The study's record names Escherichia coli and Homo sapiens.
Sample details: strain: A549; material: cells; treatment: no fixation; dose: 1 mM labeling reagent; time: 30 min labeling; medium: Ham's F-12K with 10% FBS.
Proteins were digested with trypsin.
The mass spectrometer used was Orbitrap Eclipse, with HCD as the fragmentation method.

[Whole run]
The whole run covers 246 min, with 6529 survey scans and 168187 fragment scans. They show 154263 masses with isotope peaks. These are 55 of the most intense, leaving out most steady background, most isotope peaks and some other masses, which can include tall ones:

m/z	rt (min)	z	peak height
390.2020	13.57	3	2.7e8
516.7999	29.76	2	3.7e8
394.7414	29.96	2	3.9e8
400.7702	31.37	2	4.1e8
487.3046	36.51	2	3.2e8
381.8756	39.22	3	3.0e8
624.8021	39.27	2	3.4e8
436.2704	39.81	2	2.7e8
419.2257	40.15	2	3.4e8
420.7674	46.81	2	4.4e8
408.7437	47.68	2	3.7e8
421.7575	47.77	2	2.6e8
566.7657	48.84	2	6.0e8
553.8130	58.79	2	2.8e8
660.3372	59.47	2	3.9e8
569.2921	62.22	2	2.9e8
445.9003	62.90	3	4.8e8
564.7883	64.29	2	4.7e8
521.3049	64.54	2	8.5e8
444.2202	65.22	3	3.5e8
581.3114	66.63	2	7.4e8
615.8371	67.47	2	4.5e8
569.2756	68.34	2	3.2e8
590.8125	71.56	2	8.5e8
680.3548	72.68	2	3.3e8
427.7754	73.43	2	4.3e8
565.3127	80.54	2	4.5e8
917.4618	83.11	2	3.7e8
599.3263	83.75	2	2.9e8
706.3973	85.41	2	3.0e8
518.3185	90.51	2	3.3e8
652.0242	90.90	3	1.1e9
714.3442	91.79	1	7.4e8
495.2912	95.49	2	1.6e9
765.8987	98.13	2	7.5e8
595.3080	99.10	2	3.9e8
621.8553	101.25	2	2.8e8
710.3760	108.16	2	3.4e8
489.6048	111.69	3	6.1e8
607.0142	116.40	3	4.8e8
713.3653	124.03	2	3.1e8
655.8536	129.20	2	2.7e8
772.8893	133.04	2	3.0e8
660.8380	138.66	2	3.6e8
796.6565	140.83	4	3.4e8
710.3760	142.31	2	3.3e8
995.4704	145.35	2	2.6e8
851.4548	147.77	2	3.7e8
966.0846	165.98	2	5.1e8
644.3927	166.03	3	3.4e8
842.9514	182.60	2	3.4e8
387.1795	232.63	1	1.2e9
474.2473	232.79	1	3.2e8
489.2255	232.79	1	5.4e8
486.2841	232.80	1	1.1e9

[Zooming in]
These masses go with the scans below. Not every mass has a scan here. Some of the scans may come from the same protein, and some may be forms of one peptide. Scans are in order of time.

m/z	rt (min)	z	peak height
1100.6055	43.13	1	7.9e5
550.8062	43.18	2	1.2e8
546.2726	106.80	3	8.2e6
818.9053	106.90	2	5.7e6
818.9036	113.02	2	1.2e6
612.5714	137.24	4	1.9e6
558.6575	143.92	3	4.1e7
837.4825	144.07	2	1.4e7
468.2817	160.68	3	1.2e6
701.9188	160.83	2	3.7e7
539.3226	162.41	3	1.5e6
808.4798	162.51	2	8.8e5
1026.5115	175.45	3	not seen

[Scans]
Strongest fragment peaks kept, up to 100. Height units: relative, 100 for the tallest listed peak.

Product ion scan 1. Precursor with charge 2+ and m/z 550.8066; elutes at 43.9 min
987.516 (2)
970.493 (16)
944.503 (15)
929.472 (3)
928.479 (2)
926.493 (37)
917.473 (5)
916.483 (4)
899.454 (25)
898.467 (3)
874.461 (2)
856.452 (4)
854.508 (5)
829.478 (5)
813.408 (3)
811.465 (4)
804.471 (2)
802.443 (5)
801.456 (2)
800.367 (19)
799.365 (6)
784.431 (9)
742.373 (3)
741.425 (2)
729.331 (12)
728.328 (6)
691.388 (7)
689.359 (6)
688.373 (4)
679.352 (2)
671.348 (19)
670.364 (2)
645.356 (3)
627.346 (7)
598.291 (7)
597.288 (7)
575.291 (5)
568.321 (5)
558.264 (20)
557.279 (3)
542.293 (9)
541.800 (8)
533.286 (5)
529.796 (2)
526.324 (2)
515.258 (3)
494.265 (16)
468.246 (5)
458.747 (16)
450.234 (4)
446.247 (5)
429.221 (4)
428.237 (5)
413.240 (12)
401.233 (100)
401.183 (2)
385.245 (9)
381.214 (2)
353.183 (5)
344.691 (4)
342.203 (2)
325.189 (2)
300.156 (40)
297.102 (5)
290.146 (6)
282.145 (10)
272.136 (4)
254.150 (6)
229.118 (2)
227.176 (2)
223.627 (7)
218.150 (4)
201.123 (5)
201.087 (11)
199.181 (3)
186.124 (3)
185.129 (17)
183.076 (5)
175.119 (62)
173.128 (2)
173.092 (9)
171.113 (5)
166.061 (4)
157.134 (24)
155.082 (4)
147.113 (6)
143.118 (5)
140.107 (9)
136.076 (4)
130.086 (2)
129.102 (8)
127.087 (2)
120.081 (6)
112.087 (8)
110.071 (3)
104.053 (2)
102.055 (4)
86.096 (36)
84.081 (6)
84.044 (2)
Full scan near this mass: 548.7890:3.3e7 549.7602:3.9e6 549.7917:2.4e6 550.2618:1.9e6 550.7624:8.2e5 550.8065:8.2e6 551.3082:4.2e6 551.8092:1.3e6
Identified fragments:
| m/z | ion |
|---|---|
| 84.044 | immonium E-H2O |
| 86.096 | immonium L/I |
| 102.055 | immonium E |
| 112.087 | immonium R-NH3 |
| 157.134 | a2+ |
| 175.119 | y1+ |
| 185.129 | b2+ |
| 199.181 | internal LI-CO |
| 201.123 | internal DL-CO |
| 227.176 | internal LI |
| 229.118 | internal DL |
| 272.136 | y2-H2O+ |
| 282.145 | b3-H2O+ |
| 290.146 | y2+ |
| 300.156 | b3+ |
| 342.203 | internal DLI |
| 344.691 | y5++ |
| 385.245 | a4+ |
| 401.233 | y6++ |
| 413.240 | b4+ |
| 428.237 | y3-H2O+ |
| 429.221 | y3-NH3+ |
| 446.247 | y3+ |
| 450.234 | y7-NH3++ |
| 458.747 | y7++ |
| 494.265 | y8++ |
| 526.324 | b5+ |
| 541.800 | precursor-H2O++ |
| 542.293 | precursor-NH3++ |
| 557.279 | y4-H2O+ |
| 558.264 | y4-NH3+ |
| 575.291 | y4+ |
| 670.364 | y5-H2O+ |
| 671.348 | y5-NH3+ |
| 688.373 | y5+ |
| 784.431 | y6-NH3+ |
| 801.456 | y6+ |
| 811.465 | b7+ |
| 898.467 | y7-H2O+ |
| 899.454 | y7-NH3+ |
| 916.483 | y7+ |
| 926.493 | b8+ |
| 970.493 | y8-NH3+ |
| 987.516 | y8+ |
Putative peptide: LADLIERDR
How sure: very high, 99%
Protein: Aldehyde dehydrogenase 1A1 (ALDH1A1, P00352) (or a close relative)
Likely co-fragmented peptide: EAVAMESYAK (2+, m/z 549.76): y1+ 147.113, b2+ 201.087, y2+ 218.150, y3+ 381.214, y4+ 468.246, y5+ 597.288, y6+ 728.328, y7+ 799.365

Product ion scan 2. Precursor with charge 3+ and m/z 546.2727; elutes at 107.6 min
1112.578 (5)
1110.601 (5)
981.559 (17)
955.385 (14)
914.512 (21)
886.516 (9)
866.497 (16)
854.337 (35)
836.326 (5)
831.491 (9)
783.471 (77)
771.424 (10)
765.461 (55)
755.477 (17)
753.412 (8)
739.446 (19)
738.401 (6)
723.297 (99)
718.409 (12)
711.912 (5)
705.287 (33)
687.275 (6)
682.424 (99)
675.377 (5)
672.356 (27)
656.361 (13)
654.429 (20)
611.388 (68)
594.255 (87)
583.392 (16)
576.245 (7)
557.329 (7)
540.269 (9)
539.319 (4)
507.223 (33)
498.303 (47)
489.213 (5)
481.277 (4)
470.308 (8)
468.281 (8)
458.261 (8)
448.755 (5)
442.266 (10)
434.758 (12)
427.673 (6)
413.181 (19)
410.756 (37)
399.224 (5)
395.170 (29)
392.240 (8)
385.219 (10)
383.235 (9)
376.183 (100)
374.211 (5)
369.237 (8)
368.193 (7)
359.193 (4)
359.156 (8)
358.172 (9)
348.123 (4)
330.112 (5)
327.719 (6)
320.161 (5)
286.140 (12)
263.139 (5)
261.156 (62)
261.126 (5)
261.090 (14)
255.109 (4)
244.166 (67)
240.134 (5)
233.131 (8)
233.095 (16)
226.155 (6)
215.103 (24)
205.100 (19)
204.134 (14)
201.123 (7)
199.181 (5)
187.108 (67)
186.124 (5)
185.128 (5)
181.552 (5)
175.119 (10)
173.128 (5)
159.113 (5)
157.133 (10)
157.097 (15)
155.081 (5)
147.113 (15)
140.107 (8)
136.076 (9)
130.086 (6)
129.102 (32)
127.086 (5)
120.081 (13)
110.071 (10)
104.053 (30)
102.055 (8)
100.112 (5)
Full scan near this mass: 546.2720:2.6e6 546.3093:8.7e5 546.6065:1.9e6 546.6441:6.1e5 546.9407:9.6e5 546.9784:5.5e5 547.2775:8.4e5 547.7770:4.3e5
Identified fragments:
| m/z | ion |
|---|---|
| 102.055 | immonium E |
| 104.053 | immonium M |
| 129.102 | y1-H2O+ |
| 130.086 | y1-NH3+ |
| 147.113 | y1+ |
| 157.133 | internal LA-CO |
| 185.128 | internal LA |
| 186.124 | y2-H2O+ |
| 187.108 | y2-NH3+ |
| 204.134 | y2+ |
| 205.100 | internal TM-CO |
| 233.095 | internal TM |
| 255.109 | b2-NH3+ |
| 261.090 | internal ME |
| 261.156 | y3+ |
| 330.112 | internal MES-H2O |
| 348.123 | internal MES |
| 358.172 | y4-H2O+ |
| 359.156 | y4-NH3+ |
| 368.193 | b3-NH3+ |
| 376.183 | y4+ |
| 383.235 | b7-H2O++ |
| 385.219 | b3+ |
| 392.240 | b7++ |
| 427.673 | y8++ |
| 448.755 | b8-H2O++ |
| 470.308 | a4+ |
| 481.277 | b4-NH3+ |
| 498.303 | b4+ |
| 507.223 | y5+ |
| 540.269 | precursor-H2O+++ |
| 576.245 | y6-H2O+ |
| 583.392 | a5+ |
| 594.255 | y6+ |
| 611.388 | b5+ |
| 654.429 | a6+ |
| 682.424 | b6+ |
| 705.287 | y7-H2O+ |
| 723.297 | y7+ |
| 755.477 | a7+ |
| 765.461 | b7-H2O+ |
| 783.471 | b7+ |
| 836.326 | y8-H2O+ |
| 854.337 | y8+ |
| 886.516 | a8+ |
| 914.512 | b8+ |
| 955.385 | y9+ |
| 1112.578 | b10-H2O+ |
Putative peptide: DRLLLATMESMN[+0.9840]GGK
How sure: very high, 99%
Protein: Aldehyde dehydrogenase 1A1 (ALDH1A1, P00352)

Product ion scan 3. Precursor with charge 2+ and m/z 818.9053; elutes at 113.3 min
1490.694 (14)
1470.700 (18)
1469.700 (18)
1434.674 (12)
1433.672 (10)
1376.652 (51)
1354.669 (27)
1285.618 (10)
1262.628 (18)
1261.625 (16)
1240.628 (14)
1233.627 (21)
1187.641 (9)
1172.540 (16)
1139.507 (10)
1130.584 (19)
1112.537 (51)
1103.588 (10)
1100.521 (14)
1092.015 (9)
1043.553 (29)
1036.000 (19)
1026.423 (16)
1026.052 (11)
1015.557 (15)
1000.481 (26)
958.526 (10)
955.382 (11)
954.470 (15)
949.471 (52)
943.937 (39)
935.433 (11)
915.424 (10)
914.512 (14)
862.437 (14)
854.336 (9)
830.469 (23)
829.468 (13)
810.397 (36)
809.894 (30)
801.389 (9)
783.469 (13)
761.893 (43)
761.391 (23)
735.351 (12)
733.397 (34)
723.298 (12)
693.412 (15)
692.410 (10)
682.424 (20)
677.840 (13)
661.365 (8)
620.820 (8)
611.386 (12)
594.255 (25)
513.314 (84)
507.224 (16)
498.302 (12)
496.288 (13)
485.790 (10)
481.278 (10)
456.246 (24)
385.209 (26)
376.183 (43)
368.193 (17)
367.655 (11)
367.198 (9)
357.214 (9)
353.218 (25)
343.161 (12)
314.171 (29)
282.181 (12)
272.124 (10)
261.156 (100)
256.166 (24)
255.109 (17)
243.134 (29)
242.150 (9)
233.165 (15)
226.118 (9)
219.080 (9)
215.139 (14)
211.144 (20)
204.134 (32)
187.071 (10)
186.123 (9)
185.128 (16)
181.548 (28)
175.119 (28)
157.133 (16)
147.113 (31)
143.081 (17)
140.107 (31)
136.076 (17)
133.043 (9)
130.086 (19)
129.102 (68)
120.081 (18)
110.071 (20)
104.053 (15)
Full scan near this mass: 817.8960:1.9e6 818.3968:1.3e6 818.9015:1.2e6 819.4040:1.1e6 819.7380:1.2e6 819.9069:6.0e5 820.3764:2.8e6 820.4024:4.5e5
The same neutral mass as scan 2, at another charge, but 6 min later. Shared peaks include that scan's y2+, y3+, y4+, y5+, y6+, y7+, y8+ and y9+.
Identified fragments:
| m/z | ion |
|---|---|
| 104.053 | immonium M |
| 129.102 | y1-H2O+ |
| 130.086 | y1-NH3+ |
| 147.113 | y1+ |
| 186.123 | y2-H2O+ |
| 204.134 | y2+ |
| 255.109 | b2-NH3+ |
| 261.156 | y3+ |
| 368.193 | b3-NH3+ |
| 376.183 | y4+ |
| 481.278 | b4-NH3+ |
| 498.302 | b4+ |
| 507.224 | y5+ |
| 594.255 | y6+ |
| 611.386 | b5+ |
| 682.424 | b6+ |
| 723.298 | y7+ |
| 761.391 | y14++ |
| 783.469 | b7+ |
| 809.894 | precursor-H2O++ |
| 810.397 | precursor-NH3++ |
| 854.336 | y8+ |
| 914.512 | b8+ |
| 955.382 | y9+ |
| 1015.557 | a9+ |
| 1026.423 | y10+ |
| 1043.553 | b9+ |
| 1130.584 | b10+ |
| 1139.507 | y11+ |
| 1233.627 | a11+ |
| 1261.625 | b11+ |
| 1262.628 | b11+ isotope |
| 1376.652 | b12+ |
| 1433.672 | b13+ |
| 1434.674 | b13+ isotope |
| 1490.694 | b14+ |
Putative peptide: DRLLLATMESMN[+0.9840]GGK
How sure: very high, 99%
Protein: Aldehyde dehydrogenase 1A1 (ALDH1A1, P00352)

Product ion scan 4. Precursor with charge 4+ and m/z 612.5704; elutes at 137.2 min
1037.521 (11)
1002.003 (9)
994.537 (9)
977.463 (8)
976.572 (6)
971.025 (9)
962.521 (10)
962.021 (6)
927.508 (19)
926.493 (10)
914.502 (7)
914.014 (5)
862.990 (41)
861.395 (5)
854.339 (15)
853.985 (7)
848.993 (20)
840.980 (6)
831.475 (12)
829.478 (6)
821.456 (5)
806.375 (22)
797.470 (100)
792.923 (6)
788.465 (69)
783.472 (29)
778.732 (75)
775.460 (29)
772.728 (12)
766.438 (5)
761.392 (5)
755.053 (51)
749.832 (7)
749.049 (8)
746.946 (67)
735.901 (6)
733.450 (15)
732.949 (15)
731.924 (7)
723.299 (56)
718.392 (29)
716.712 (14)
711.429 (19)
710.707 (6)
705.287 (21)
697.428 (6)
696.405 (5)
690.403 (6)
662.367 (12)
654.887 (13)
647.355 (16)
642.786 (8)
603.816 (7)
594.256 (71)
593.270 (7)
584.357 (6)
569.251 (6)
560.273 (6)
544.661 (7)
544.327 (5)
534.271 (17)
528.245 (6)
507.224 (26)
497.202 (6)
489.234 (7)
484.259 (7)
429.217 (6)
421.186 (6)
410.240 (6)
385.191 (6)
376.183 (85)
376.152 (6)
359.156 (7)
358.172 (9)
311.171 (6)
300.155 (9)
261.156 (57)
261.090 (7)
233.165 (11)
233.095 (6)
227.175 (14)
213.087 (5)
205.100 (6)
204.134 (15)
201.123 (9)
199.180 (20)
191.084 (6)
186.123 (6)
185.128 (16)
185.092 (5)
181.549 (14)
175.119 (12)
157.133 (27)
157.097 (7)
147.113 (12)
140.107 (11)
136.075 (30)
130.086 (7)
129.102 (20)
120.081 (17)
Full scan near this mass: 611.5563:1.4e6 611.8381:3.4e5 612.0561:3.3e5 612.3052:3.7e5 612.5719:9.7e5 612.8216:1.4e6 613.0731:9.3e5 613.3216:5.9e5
Against scan 2, the neutral mass is about 810.46 Da heavier. The peaks in common include scan 2's y1+, y2+, y3+, y4+, y5+, y6+, y7+ and y8+. Moved by the same mass, divided by the ion's charge: that scan's b7++ to 797.470 (b14++ here).
Identified fragments:
| m/z | ion |
|---|---|
| 129.102 | y1-H2O+ |
| 130.086 | y1-NH3+ |
| 147.113 | y1+ |
| 157.133 | a2+ |
| 185.128 | b2+ |
| 186.123 | y2-H2O+ |
| 199.180 | internal LI-CO |
| 204.134 | y2+ |
| 205.100 | internal TM-CO |
| 227.175 | internal LI |
| 233.095 | internal TM |
| 261.090 | internal ME |
| 261.156 | y3+ |
| 300.155 | b3+ |
| 358.172 | y4-H2O+ |
| 359.156 | y4-NH3+ |
| 376.183 | y4+ |
| 507.224 | y5+ |
| 594.256 | y6+ |
| 654.887 | b11++ |
| 705.287 | y7-H2O+ |
| 711.429 | b12++ |
| 716.712 | y19+++ |
| 723.299 | y7+ |
| 746.946 | b13++ |
| 755.053 | y20+++ |
| 761.392 | y14++ |
| 778.732 | y21+++ |
| 788.465 | b14-H2O++ |
| 797.470 | b14++ |
| 853.985 | b15-H2O++ |
| 854.339 | y8+ |
| 862.990 | b15++ |
| 926.493 | b8+ |
| 927.508 | b16++ |
| 962.021 | b17-H2O++ |
| 962.521 | b17-NH3++ |
| 971.025 | b17++ |
Putative peptide: LADLIERDRLLLATMESMN[+0.9840]GGK
How sure: very high, 99%
Protein: Aldehyde dehydrogenase 1A1 (ALDH1A1, P00352)

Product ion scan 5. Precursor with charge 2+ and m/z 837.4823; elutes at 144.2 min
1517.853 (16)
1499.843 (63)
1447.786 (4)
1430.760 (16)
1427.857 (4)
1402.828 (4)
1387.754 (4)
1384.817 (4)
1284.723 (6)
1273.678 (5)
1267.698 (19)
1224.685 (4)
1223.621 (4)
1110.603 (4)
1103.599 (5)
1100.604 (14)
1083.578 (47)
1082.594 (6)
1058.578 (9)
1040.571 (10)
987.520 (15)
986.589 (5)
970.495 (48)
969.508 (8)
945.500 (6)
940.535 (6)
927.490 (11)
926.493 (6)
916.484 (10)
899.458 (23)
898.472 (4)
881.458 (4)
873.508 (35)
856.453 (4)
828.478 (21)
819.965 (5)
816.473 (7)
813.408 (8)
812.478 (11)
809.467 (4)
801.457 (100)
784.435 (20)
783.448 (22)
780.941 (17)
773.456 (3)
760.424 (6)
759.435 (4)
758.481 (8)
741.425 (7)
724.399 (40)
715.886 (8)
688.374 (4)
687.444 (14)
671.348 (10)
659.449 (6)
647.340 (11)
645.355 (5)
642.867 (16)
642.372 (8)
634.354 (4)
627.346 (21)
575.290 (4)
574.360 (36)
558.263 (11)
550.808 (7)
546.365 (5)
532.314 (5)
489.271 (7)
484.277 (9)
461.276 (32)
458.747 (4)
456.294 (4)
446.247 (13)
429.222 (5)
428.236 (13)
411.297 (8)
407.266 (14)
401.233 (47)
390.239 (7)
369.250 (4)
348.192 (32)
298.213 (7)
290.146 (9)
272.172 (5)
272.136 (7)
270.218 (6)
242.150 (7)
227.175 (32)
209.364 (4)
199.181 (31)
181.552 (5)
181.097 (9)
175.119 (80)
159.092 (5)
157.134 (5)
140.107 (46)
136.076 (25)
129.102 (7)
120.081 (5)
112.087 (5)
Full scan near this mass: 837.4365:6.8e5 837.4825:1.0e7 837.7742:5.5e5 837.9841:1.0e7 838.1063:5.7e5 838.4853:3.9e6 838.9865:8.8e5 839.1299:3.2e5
Compared with scan 1, this peptide measures about 573.35 Da heavier. The peaks in common include scan 1's y3+, y4+, y5+, y6+, y6++, y7+, y7++ and y8+. Moved by the same mass: that scan's b2+ to 758.481 (b6+ here), b3+ to 873.508 (b7+ here), b4+ to 986.589 (b8+ here), b7+ to 1384.817 (b11+ here), b8+ to 1499.843 (b12+ here).
Identified fragments:
| m/z | ion |
|---|---|
| 112.087 | immonium R-NH3 |
| 136.076 | immonium Y |
| 175.119 | y1+ |
| 199.181 | a2+ |
| 227.175 | b2+ |
| 270.218 | internal K[+56.0262]L-CO |
| 272.136 | y2-H2O+ |
| 290.146 | y2+ |
| 298.213 | internal K[+56.0262]L |
| 348.192 | internal YK[+56.0262] |
| 369.250 | internal K[+56.0262]LA |
| 390.239 | b3+ |
| 401.233 | y6++ |
| 428.236 | y3-H2O+ |
| 429.222 | y3-NH3+ |
| 446.247 | y3+ |
| 458.747 | y7++ |
| 461.276 | internal LYK[+56.0262] |
| 484.277 | internal K[+56.0262]LAD |
| 532.314 | internal YK[+56.0262]LA |
| 546.365 | a4+ |
| 550.808 | y9++ |
| 558.263 | y4-NH3+ |
| 574.360 | b4+ |
| 575.290 | y4+ |
| 634.354 | y10-NH3++ |
| 642.867 | y10++ |
| 659.449 | a5+ |
| 671.348 | y5-NH3+ |
| 687.444 | b5+ |
| 688.374 | y5+ |
| 715.886 | y11-NH3++ |
| 724.399 | y11++ |
| 741.425 | b12-H2O++ |
| 758.481 | b6+ |
| 780.941 | y12++ |
| 783.448 | y6-H2O+ |
| 784.435 | y6-NH3+ |
| 801.457 | y6+ |
| 828.478 | precursor-H2O++ |
| 873.508 | b7+ |
| 898.472 | y7-H2O+ |
| 899.458 | y7-NH3+ |
| 916.484 | y7+ |
| 969.508 | y8-H2O+ |
| 970.495 | y8-NH3+ |
| 986.589 | b8+ |
| 987.520 | y8+ |
| 1082.594 | y9-H2O+ |
| 1083.578 | y9-NH3+ |
| 1100.604 | y9+ |
| 1267.698 | y10-NH3+ |
| 1284.723 | y10+ |
| 1384.817 | b11+ |
| 1430.760 | y11-NH3+ |
| 1447.786 | y11+ |
| 1499.843 | b12+ |
Putative peptide: LLYK[+56.0262]LADLIERDR
How sure: high, 90%
Protein: Aldehyde dehydrogenase 1A1 (ALDH1A1, P00352)

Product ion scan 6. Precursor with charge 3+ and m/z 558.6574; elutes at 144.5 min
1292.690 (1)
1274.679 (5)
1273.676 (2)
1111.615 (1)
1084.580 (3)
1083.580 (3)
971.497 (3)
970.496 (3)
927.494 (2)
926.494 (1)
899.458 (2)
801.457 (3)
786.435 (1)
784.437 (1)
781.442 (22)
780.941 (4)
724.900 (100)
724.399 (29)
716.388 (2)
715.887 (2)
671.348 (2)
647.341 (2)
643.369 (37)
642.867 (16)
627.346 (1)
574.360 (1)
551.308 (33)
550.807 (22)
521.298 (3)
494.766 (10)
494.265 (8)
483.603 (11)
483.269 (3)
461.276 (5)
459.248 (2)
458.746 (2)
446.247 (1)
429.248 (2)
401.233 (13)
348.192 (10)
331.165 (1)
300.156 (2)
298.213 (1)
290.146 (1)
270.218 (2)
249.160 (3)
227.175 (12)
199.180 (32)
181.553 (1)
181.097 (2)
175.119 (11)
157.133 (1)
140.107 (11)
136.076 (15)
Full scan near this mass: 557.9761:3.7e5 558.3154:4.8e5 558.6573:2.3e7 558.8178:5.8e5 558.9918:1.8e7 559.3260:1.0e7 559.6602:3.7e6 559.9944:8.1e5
The same neutral mass as scan 5, in a different charge state and at about the same time. Recurring here: scan 5's y3+, y6+, y6++, y7++, y9++, y10++, y11++ and y12++.
Identified fragments:
| m/z | ion |
|---|---|
| 136.076 | immonium Y |
| 175.119 | y1+ |
| 199.180 | a2+ |
| 227.175 | b2+ |
| 290.146 | y2+ |
| 300.156 | internal LAD |
| 401.233 | y6++ |
| 446.247 | y3+ |
| 458.746 | y7++ |
| 461.276 | internal LYK[+56.0262] |
| 483.269 | y11+++ |
| 494.265 | y8++ |
| 550.807 | y9++ |
| 574.360 | b4+ |
| 642.867 | y10++ |
| 671.348 | y5-NH3+ |
| 715.887 | y11-NH3++ |
| 716.388 | y11-NH3++ isotope |
| 724.399 | y11++ |
| 780.941 | y12++ |
| 784.437 | y6-NH3+ |
| 801.457 | y6+ |
| 899.458 | y7-NH3+ |
| 970.496 | y8-NH3+ |
| 971.497 | y8-NH3+ isotope |
| 1083.580 | y9-NH3+ |
| 1084.580 | y9-NH3+ isotope |
Putative peptide: LLYK[+56.0262]LADLIERDR
How sure: high, 90%
Protein: Aldehyde dehydrogenase 1A1 (ALDH1A1, P00352)

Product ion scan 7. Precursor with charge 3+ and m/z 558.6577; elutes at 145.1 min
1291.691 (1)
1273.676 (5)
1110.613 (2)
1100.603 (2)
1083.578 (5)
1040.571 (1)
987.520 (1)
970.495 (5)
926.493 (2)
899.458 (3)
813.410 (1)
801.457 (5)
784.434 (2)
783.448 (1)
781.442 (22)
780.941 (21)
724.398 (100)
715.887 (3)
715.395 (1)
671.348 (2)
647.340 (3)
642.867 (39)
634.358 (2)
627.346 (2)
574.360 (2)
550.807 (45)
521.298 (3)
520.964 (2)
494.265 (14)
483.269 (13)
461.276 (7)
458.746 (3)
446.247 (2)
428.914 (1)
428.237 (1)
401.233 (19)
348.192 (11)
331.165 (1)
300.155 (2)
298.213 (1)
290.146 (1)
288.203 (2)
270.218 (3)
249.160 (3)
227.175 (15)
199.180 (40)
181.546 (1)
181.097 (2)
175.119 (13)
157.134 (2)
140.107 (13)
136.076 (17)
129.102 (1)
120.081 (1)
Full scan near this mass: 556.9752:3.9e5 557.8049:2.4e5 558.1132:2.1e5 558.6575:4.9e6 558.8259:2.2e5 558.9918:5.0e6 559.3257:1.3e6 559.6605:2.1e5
Same precursor as scan 6. Recurring here: scan 6's y6++, y7++, y8++, y9++, y10++, y11++, y11+++ and y12++.
Identified fragments:
| m/z | ion |
|---|---|
| 136.076 | immonium Y |
| 175.119 | y1+ |
| 199.180 | a2+ |
| 227.175 | b2+ |
| 270.218 | internal K[+56.0262]L-CO |
| 290.146 | y2+ |
| 298.213 | internal K[+56.0262]L |
| 300.155 | internal LAD |
| 348.192 | internal YK[+56.0262] |
| 401.233 | y6++ |
| 428.237 | y3-H2O+ |
| 428.914 | y10+++ |
| 446.247 | y3+ |
| 458.746 | y7++ |
| 461.276 | internal LYK[+56.0262] |
| 483.269 | y11+++ |
| 494.265 | y8++ |
| 520.964 | y12+++ |
| 521.298 | y12+++ isotope |
| 550.807 | y9++ |
| 574.360 | b4+ |
| 634.358 | y10-NH3++ |
| 642.867 | y10++ |
| 671.348 | y5-NH3+ |
| 715.395 | y11-H2O++ |
| 715.887 | y11-NH3++ |
| 724.398 | y11++ |
| 780.941 | y12++ |
| 781.442 | y12++ isotope |
| 783.448 | y6-H2O+ |
| 784.434 | y6-NH3+ |
| 801.457 | y6+ |
| 899.458 | y7-NH3+ |
| 970.495 | y8-NH3+ |
| 987.520 | y8+ |
| 1083.578 | y9-NH3+ |
| 1100.603 | y9+ |
Putative peptide: LLYK[+56.0262]LADLIERDR
How sure: high, 90%
Protein: Aldehyde dehydrogenase 1A1 (ALDH1A1, P00352)

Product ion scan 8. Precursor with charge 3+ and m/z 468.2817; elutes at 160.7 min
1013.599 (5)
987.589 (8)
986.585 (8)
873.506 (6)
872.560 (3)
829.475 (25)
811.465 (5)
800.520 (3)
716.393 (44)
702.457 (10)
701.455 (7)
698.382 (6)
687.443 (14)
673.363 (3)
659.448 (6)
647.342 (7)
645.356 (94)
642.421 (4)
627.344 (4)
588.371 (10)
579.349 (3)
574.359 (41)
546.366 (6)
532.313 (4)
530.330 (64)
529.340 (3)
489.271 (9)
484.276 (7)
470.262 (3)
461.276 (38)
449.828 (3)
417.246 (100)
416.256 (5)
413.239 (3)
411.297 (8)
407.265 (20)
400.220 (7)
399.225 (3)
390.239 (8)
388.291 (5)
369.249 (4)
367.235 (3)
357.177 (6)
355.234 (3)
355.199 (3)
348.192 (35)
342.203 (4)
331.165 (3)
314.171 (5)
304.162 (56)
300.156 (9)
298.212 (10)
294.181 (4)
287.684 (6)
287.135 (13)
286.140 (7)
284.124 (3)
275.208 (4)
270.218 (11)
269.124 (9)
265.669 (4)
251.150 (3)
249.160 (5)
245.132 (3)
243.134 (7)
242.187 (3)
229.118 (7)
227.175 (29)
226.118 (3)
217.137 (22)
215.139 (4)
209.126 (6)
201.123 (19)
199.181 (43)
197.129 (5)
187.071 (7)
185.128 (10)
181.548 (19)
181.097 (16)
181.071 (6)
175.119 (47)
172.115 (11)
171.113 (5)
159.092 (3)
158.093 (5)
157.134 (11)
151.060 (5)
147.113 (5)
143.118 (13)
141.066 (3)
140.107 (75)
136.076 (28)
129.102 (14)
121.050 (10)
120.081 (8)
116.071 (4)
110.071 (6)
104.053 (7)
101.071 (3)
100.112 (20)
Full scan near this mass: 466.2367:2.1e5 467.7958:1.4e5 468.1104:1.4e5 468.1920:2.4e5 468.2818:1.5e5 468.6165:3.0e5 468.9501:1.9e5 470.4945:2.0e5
Against scan 5, this peptide measures about 271.13 Da lighter. The peaks in common include that scan's b2+, b3+, b4+, b5+, b7+, b8+ and y1+. Moved by the same mass, divided by the ion's charge: that scan's y4+ to 304.162 (y2+ here), y5+ to 417.246 (y3+ here), y6+ to 530.330 (y4+ here), y6++ to 265.669 (y4++ here), y7+ to 645.356 (y5+ here).
Identified fragments:
| m/z | ion |
|---|---|
| 136.076 | immonium Y |
| 157.134 | internal LA-CO |
| 158.093 | y1-NH3+ |
| 175.119 | y1+ |
| 185.128 | internal LA |
| 187.071 | internal AD |
| 199.181 | a2+ |
| 201.123 | internal DL-CO |
| 209.126 | y3++ |
| 215.139 | internal IE-CO |
| 227.175 | b2+ |
| 229.118 | internal DL |
| 243.134 | internal IE |
| 265.669 | y4++ |
| 270.218 | internal K[+56.0262]L-CO |
| 287.135 | y2-NH3+ |
| 287.684 | b4++ |
| 298.212 | internal K[+56.0262]L |
| 300.156 | internal LAD |
| 304.162 | y2+ |
| 342.203 | internal DLI |
| 348.192 | internal YK[+56.0262] |
| 369.249 | internal K[+56.0262]LA |
| 390.239 | b3+ |
| 400.220 | y3-NH3+ |
| 413.239 | internal LADL |
| 417.246 | y3+ |
| 461.276 | internal LYK[+56.0262] |
| 484.276 | internal K[+56.0262]LAD |
| 530.330 | y4+ |
| 532.313 | internal YK[+56.0262]LA |
| 546.366 | a4+ |
| 574.359 | b4+ |
| 627.344 | y5-H2O+ |
| 645.356 | y5+ |
| 659.448 | a5+ |
| 687.443 | b5+ |
| 698.382 | y6-H2O+ |
| 716.393 | y6+ |
| 811.465 | y7-H2O+ |
| 829.475 | y7+ |
| 873.506 | b7+ |
| 986.585 | b8+ |
| 987.589 | b8+ isotope |
| 1013.599 | y8+ |
Putative peptide: LLYK[+56.0262]LADLIER
How sure: high, 90%
Protein: Aldehyde dehydrogenase 1A1 (ALDH1A1, P00352)

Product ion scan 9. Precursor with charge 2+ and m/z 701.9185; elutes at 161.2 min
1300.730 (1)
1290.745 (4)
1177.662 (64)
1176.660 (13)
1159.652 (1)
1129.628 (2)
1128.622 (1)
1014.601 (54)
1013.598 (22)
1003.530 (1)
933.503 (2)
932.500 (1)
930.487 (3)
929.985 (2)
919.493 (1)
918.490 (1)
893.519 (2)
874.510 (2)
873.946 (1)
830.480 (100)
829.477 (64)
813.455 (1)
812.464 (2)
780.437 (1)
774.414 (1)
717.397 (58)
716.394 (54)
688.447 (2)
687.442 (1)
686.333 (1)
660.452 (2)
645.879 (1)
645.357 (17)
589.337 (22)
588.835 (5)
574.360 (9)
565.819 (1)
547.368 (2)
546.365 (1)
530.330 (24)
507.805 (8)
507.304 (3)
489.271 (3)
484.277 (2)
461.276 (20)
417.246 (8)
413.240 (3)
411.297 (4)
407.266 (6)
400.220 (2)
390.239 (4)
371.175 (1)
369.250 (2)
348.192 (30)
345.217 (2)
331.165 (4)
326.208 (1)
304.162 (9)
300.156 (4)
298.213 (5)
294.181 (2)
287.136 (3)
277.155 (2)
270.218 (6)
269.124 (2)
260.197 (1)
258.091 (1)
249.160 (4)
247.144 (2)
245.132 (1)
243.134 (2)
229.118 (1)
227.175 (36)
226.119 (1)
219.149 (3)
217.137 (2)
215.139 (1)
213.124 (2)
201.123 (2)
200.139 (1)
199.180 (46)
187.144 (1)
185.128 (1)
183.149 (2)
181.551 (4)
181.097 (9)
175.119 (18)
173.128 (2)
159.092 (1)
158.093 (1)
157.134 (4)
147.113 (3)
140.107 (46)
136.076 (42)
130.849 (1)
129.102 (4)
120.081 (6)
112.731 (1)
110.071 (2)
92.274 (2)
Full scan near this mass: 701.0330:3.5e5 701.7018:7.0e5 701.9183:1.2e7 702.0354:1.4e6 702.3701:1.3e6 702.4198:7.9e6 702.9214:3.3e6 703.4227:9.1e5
Same neutral mass as scan 8, at another charge. Recurring here: that scan's y1+, y2+, y3+, y4+, y5+, y6+, y7+ and y8+.
Identified fragments:
| m/z | ion |
|---|---|
| 136.076 | immonium Y |
| 157.134 | internal LA-CO |
| 158.093 | y1-NH3+ |
| 175.119 | y1+ |
| 185.128 | internal LA |
| 199.180 | a2+ |
| 201.123 | internal DL-CO |
| 215.139 | internal IE-CO |
| 227.175 | b2+ |
| 229.118 | internal DL |
| 243.134 | internal IE |
| 249.160 | internal LY-CO |
| 270.218 | internal K[+56.0262]L-CO |
| 277.155 | internal LY |
| 287.136 | y2-NH3+ |
| 298.213 | internal K[+56.0262]L |
| 300.156 | internal LAD |
| 304.162 | y2+ |
| 348.192 | internal YK[+56.0262] |
| 369.250 | internal K[+56.0262]LA |
| 390.239 | b3+ |
| 400.220 | y3-NH3+ |
| 413.240 | internal LADL |
| 417.246 | y3+ |
| 461.276 | internal LYK[+56.0262] |
| 484.277 | internal K[+56.0262]LAD |
| 507.304 | y8++ |
| 530.330 | y4+ |
| 546.365 | a4+ |
| 574.360 | b4+ |
| 588.835 | y9++ |
| 645.357 | y5+ |
| 687.442 | b5+ |
| 716.394 | y6+ |
| 829.477 | y7+ |
| 1013.598 | y8+ |
| 1176.660 | y9+ |
Putative peptide: LLYK[+56.0262]LADLIER
How sure: high, 90%
Protein: Aldehyde dehydrogenase 1A1 (ALDH1A1, P00352)

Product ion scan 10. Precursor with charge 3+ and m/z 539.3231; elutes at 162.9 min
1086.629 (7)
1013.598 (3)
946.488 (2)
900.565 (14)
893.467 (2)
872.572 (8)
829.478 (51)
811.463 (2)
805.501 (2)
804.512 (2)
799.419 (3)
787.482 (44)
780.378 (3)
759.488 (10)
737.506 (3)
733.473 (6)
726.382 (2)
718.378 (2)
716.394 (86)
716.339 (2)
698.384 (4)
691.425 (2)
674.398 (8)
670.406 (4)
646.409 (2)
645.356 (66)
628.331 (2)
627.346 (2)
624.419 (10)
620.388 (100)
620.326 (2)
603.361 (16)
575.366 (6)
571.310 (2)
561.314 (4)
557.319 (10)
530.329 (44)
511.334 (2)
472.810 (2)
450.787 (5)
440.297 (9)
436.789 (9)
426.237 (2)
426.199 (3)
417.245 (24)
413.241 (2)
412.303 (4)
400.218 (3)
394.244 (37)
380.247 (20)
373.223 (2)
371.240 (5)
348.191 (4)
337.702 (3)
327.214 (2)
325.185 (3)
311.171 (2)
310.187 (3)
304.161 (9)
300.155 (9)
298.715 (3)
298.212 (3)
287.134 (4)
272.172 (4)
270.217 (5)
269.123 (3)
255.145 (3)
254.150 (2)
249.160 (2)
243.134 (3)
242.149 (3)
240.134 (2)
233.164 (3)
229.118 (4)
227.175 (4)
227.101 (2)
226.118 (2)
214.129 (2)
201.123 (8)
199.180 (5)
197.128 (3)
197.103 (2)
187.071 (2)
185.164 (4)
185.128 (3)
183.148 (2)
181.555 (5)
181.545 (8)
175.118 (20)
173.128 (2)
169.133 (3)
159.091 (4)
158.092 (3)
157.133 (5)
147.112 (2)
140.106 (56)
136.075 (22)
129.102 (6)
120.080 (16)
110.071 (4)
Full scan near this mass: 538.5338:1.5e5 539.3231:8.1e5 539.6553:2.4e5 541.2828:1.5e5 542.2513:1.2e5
Relative to scan 8, the neutral mass is about 213.12 Da heavier. The peaks in common include that scan's y1+, y2+, y3+, y4+, y5+, y6+, y7+ and y8+. Shifted by that mass, divided by the ion's charge: that scan's b2+ to 440.297 (b4+ here), b3+ to 603.361 (b5+ here), b4+ to 787.482 (b6+ here), b4++ to 394.244 (b6++ here), b5+ to 900.565 (b7+ here).
Identified fragments:
| m/z | ion |
|---|---|
| 136.075 | immonium Y |
| 157.133 | internal LA-CO |
| 158.092 | y1-NH3+ |
| 175.118 | y1+ |
| 185.128 | internal LA |
| 187.071 | internal AD |
| 197.103 | b2-NH3+ |
| 199.180 | internal LL-CO |
| 201.123 | internal DL-CO |
| 214.129 | b2+ |
| 227.175 | internal LL |
| 229.118 | internal DL |
| 243.134 | internal IE |
| 270.217 | internal K[+56.0262]L-CO |
| 287.134 | y2-NH3+ |
| 298.212 | internal K[+56.0262]L |
| 300.155 | internal LAD |
| 304.161 | y2+ |
| 310.187 | b3-NH3+ |
| 327.214 | b3+ |
| 348.191 | internal YK[+56.0262] |
| 394.244 | b6++ |
| 400.218 | y3-NH3+ |
| 412.303 | a4+ |
| 413.241 | internal LADL |
| 417.245 | y3+ |
| 440.297 | b4+ |
| 450.787 | b7++ |
| 530.329 | y4+ |
| 575.366 | a5+ |
| 603.361 | b5+ |
| 627.346 | y5-H2O+ |
| 628.331 | y5-NH3+ |
| 645.356 | y5+ |
| 698.384 | y6-H2O+ |
| 716.394 | y6+ |
| 759.488 | a6+ |
| 787.482 | b6+ |
| 811.463 | y7-H2O+ |
| 829.478 | y7+ |
| 872.572 | a7+ |
| 900.565 | b7+ |
| 1013.598 | y8+ |
| 1086.629 | b9+ |
Putative peptide: GRLLYK[+56.0262]LADLIER
How sure: high, 90%
Protein: Aldehyde dehydrogenase 1A1 (ALDH1A1, P00352)

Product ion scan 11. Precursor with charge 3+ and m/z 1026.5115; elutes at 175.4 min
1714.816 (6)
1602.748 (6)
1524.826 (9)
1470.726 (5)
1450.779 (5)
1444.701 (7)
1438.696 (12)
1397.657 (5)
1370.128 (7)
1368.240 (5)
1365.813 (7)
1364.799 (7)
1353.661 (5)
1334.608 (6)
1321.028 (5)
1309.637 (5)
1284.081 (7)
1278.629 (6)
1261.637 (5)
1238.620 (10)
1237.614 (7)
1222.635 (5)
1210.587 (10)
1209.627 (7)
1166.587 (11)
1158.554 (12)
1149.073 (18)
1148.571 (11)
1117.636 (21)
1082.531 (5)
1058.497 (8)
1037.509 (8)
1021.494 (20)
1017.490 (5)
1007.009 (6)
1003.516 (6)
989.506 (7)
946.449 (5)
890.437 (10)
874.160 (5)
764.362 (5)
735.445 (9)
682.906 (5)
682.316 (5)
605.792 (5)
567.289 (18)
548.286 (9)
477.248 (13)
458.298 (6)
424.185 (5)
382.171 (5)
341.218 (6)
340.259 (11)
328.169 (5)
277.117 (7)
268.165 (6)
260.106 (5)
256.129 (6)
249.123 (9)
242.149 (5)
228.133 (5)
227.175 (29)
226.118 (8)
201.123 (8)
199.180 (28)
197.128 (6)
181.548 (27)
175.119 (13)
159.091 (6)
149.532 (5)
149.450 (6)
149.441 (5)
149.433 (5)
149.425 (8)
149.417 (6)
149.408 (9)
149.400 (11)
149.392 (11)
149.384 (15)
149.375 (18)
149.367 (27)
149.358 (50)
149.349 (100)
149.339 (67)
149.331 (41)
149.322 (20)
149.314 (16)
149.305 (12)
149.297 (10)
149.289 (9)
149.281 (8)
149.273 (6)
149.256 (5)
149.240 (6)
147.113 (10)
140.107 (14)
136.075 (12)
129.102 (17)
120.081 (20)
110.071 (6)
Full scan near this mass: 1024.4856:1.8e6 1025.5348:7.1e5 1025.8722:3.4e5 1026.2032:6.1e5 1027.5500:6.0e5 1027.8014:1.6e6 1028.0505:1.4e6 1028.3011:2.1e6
Identified fragments:
| m/z | ion |
|---|---|
| 129.102 | y1-H2O+ |
| 136.075 | immonium Y |
| 147.113 | y1+ |
| 199.180 | a2+ |
| 227.175 | b2+ |
| 340.259 | b3+ |
| 477.248 | y4+ |
| 548.286 | y5+ |
| 890.437 | y8+ |
| 1003.516 | y9+ |
| 1037.509 | b19++ |
| 1148.571 | y10-H2O+ |
| 1166.587 | y10+ |
| 1237.614 | y11+ |
| 1238.620 | y11+ isotope |
| 1438.696 | y13+ |
Putative peptide: LLLATM[+15.9949]ESMNGGKLYSNAYLNDLAGC[+57.0215]IK via the M+1 peak
How sure: low, 55%
Also possible: LLLATMESM[+15.9949]NGGKLYSNAYLNDLAGC[+57.0215]IK via the M+1 peak (very low, 30%)
Protein: Aldehyde dehydrogenase 1A1 (ALDH1A1, P00352)

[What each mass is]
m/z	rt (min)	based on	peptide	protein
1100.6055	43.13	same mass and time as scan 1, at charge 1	LADLIERDR	ALDH1A1 (or a close relative)
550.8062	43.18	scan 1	LADLIERDR	ALDH1A1 (or a close relative)
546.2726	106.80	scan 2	DRLLLATMESMN[+0.9840]GGK	ALDH1A1
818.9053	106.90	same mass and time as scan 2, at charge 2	DRLLLATMESMN[+0.9840]GGK	ALDH1A1
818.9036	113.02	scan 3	DRLLLATMESMN[+0.9840]GGK	ALDH1A1
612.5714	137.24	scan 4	LADLIERDRLLLATMESMN[+0.9840]GGK	ALDH1A1
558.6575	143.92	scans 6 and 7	LLYK[+56.0262]LADLIERDR	ALDH1A1
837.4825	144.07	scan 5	LLYK[+56.0262]LADLIERDR	ALDH1A1
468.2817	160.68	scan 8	LLYK[+56.0262]LADLIER	ALDH1A1
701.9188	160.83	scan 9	LLYK[+56.0262]LADLIER	ALDH1A1
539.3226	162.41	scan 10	GRLLYK[+56.0262]LADLIER	ALDH1A1
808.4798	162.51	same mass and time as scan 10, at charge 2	GRLLYK[+56.0262]LADLIER	ALDH1A1
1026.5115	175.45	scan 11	LLLATM[+15.9949]ESMNGGKLYSNAYLNDLAGC[+57.0215]IK via the M+1 peak (site uncertain)	ALDH1A1

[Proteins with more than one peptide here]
- Scans 1, 2, 3, 4, 5, 6, 7, 8, 9, 10 and 11: 7 peptides of Aldehyde dehydrogenase 1A1 (ALDH1A1, P00352). These scans cover residues 86-128 of its 501 residues. 1 of the peptides could also come from a close relative.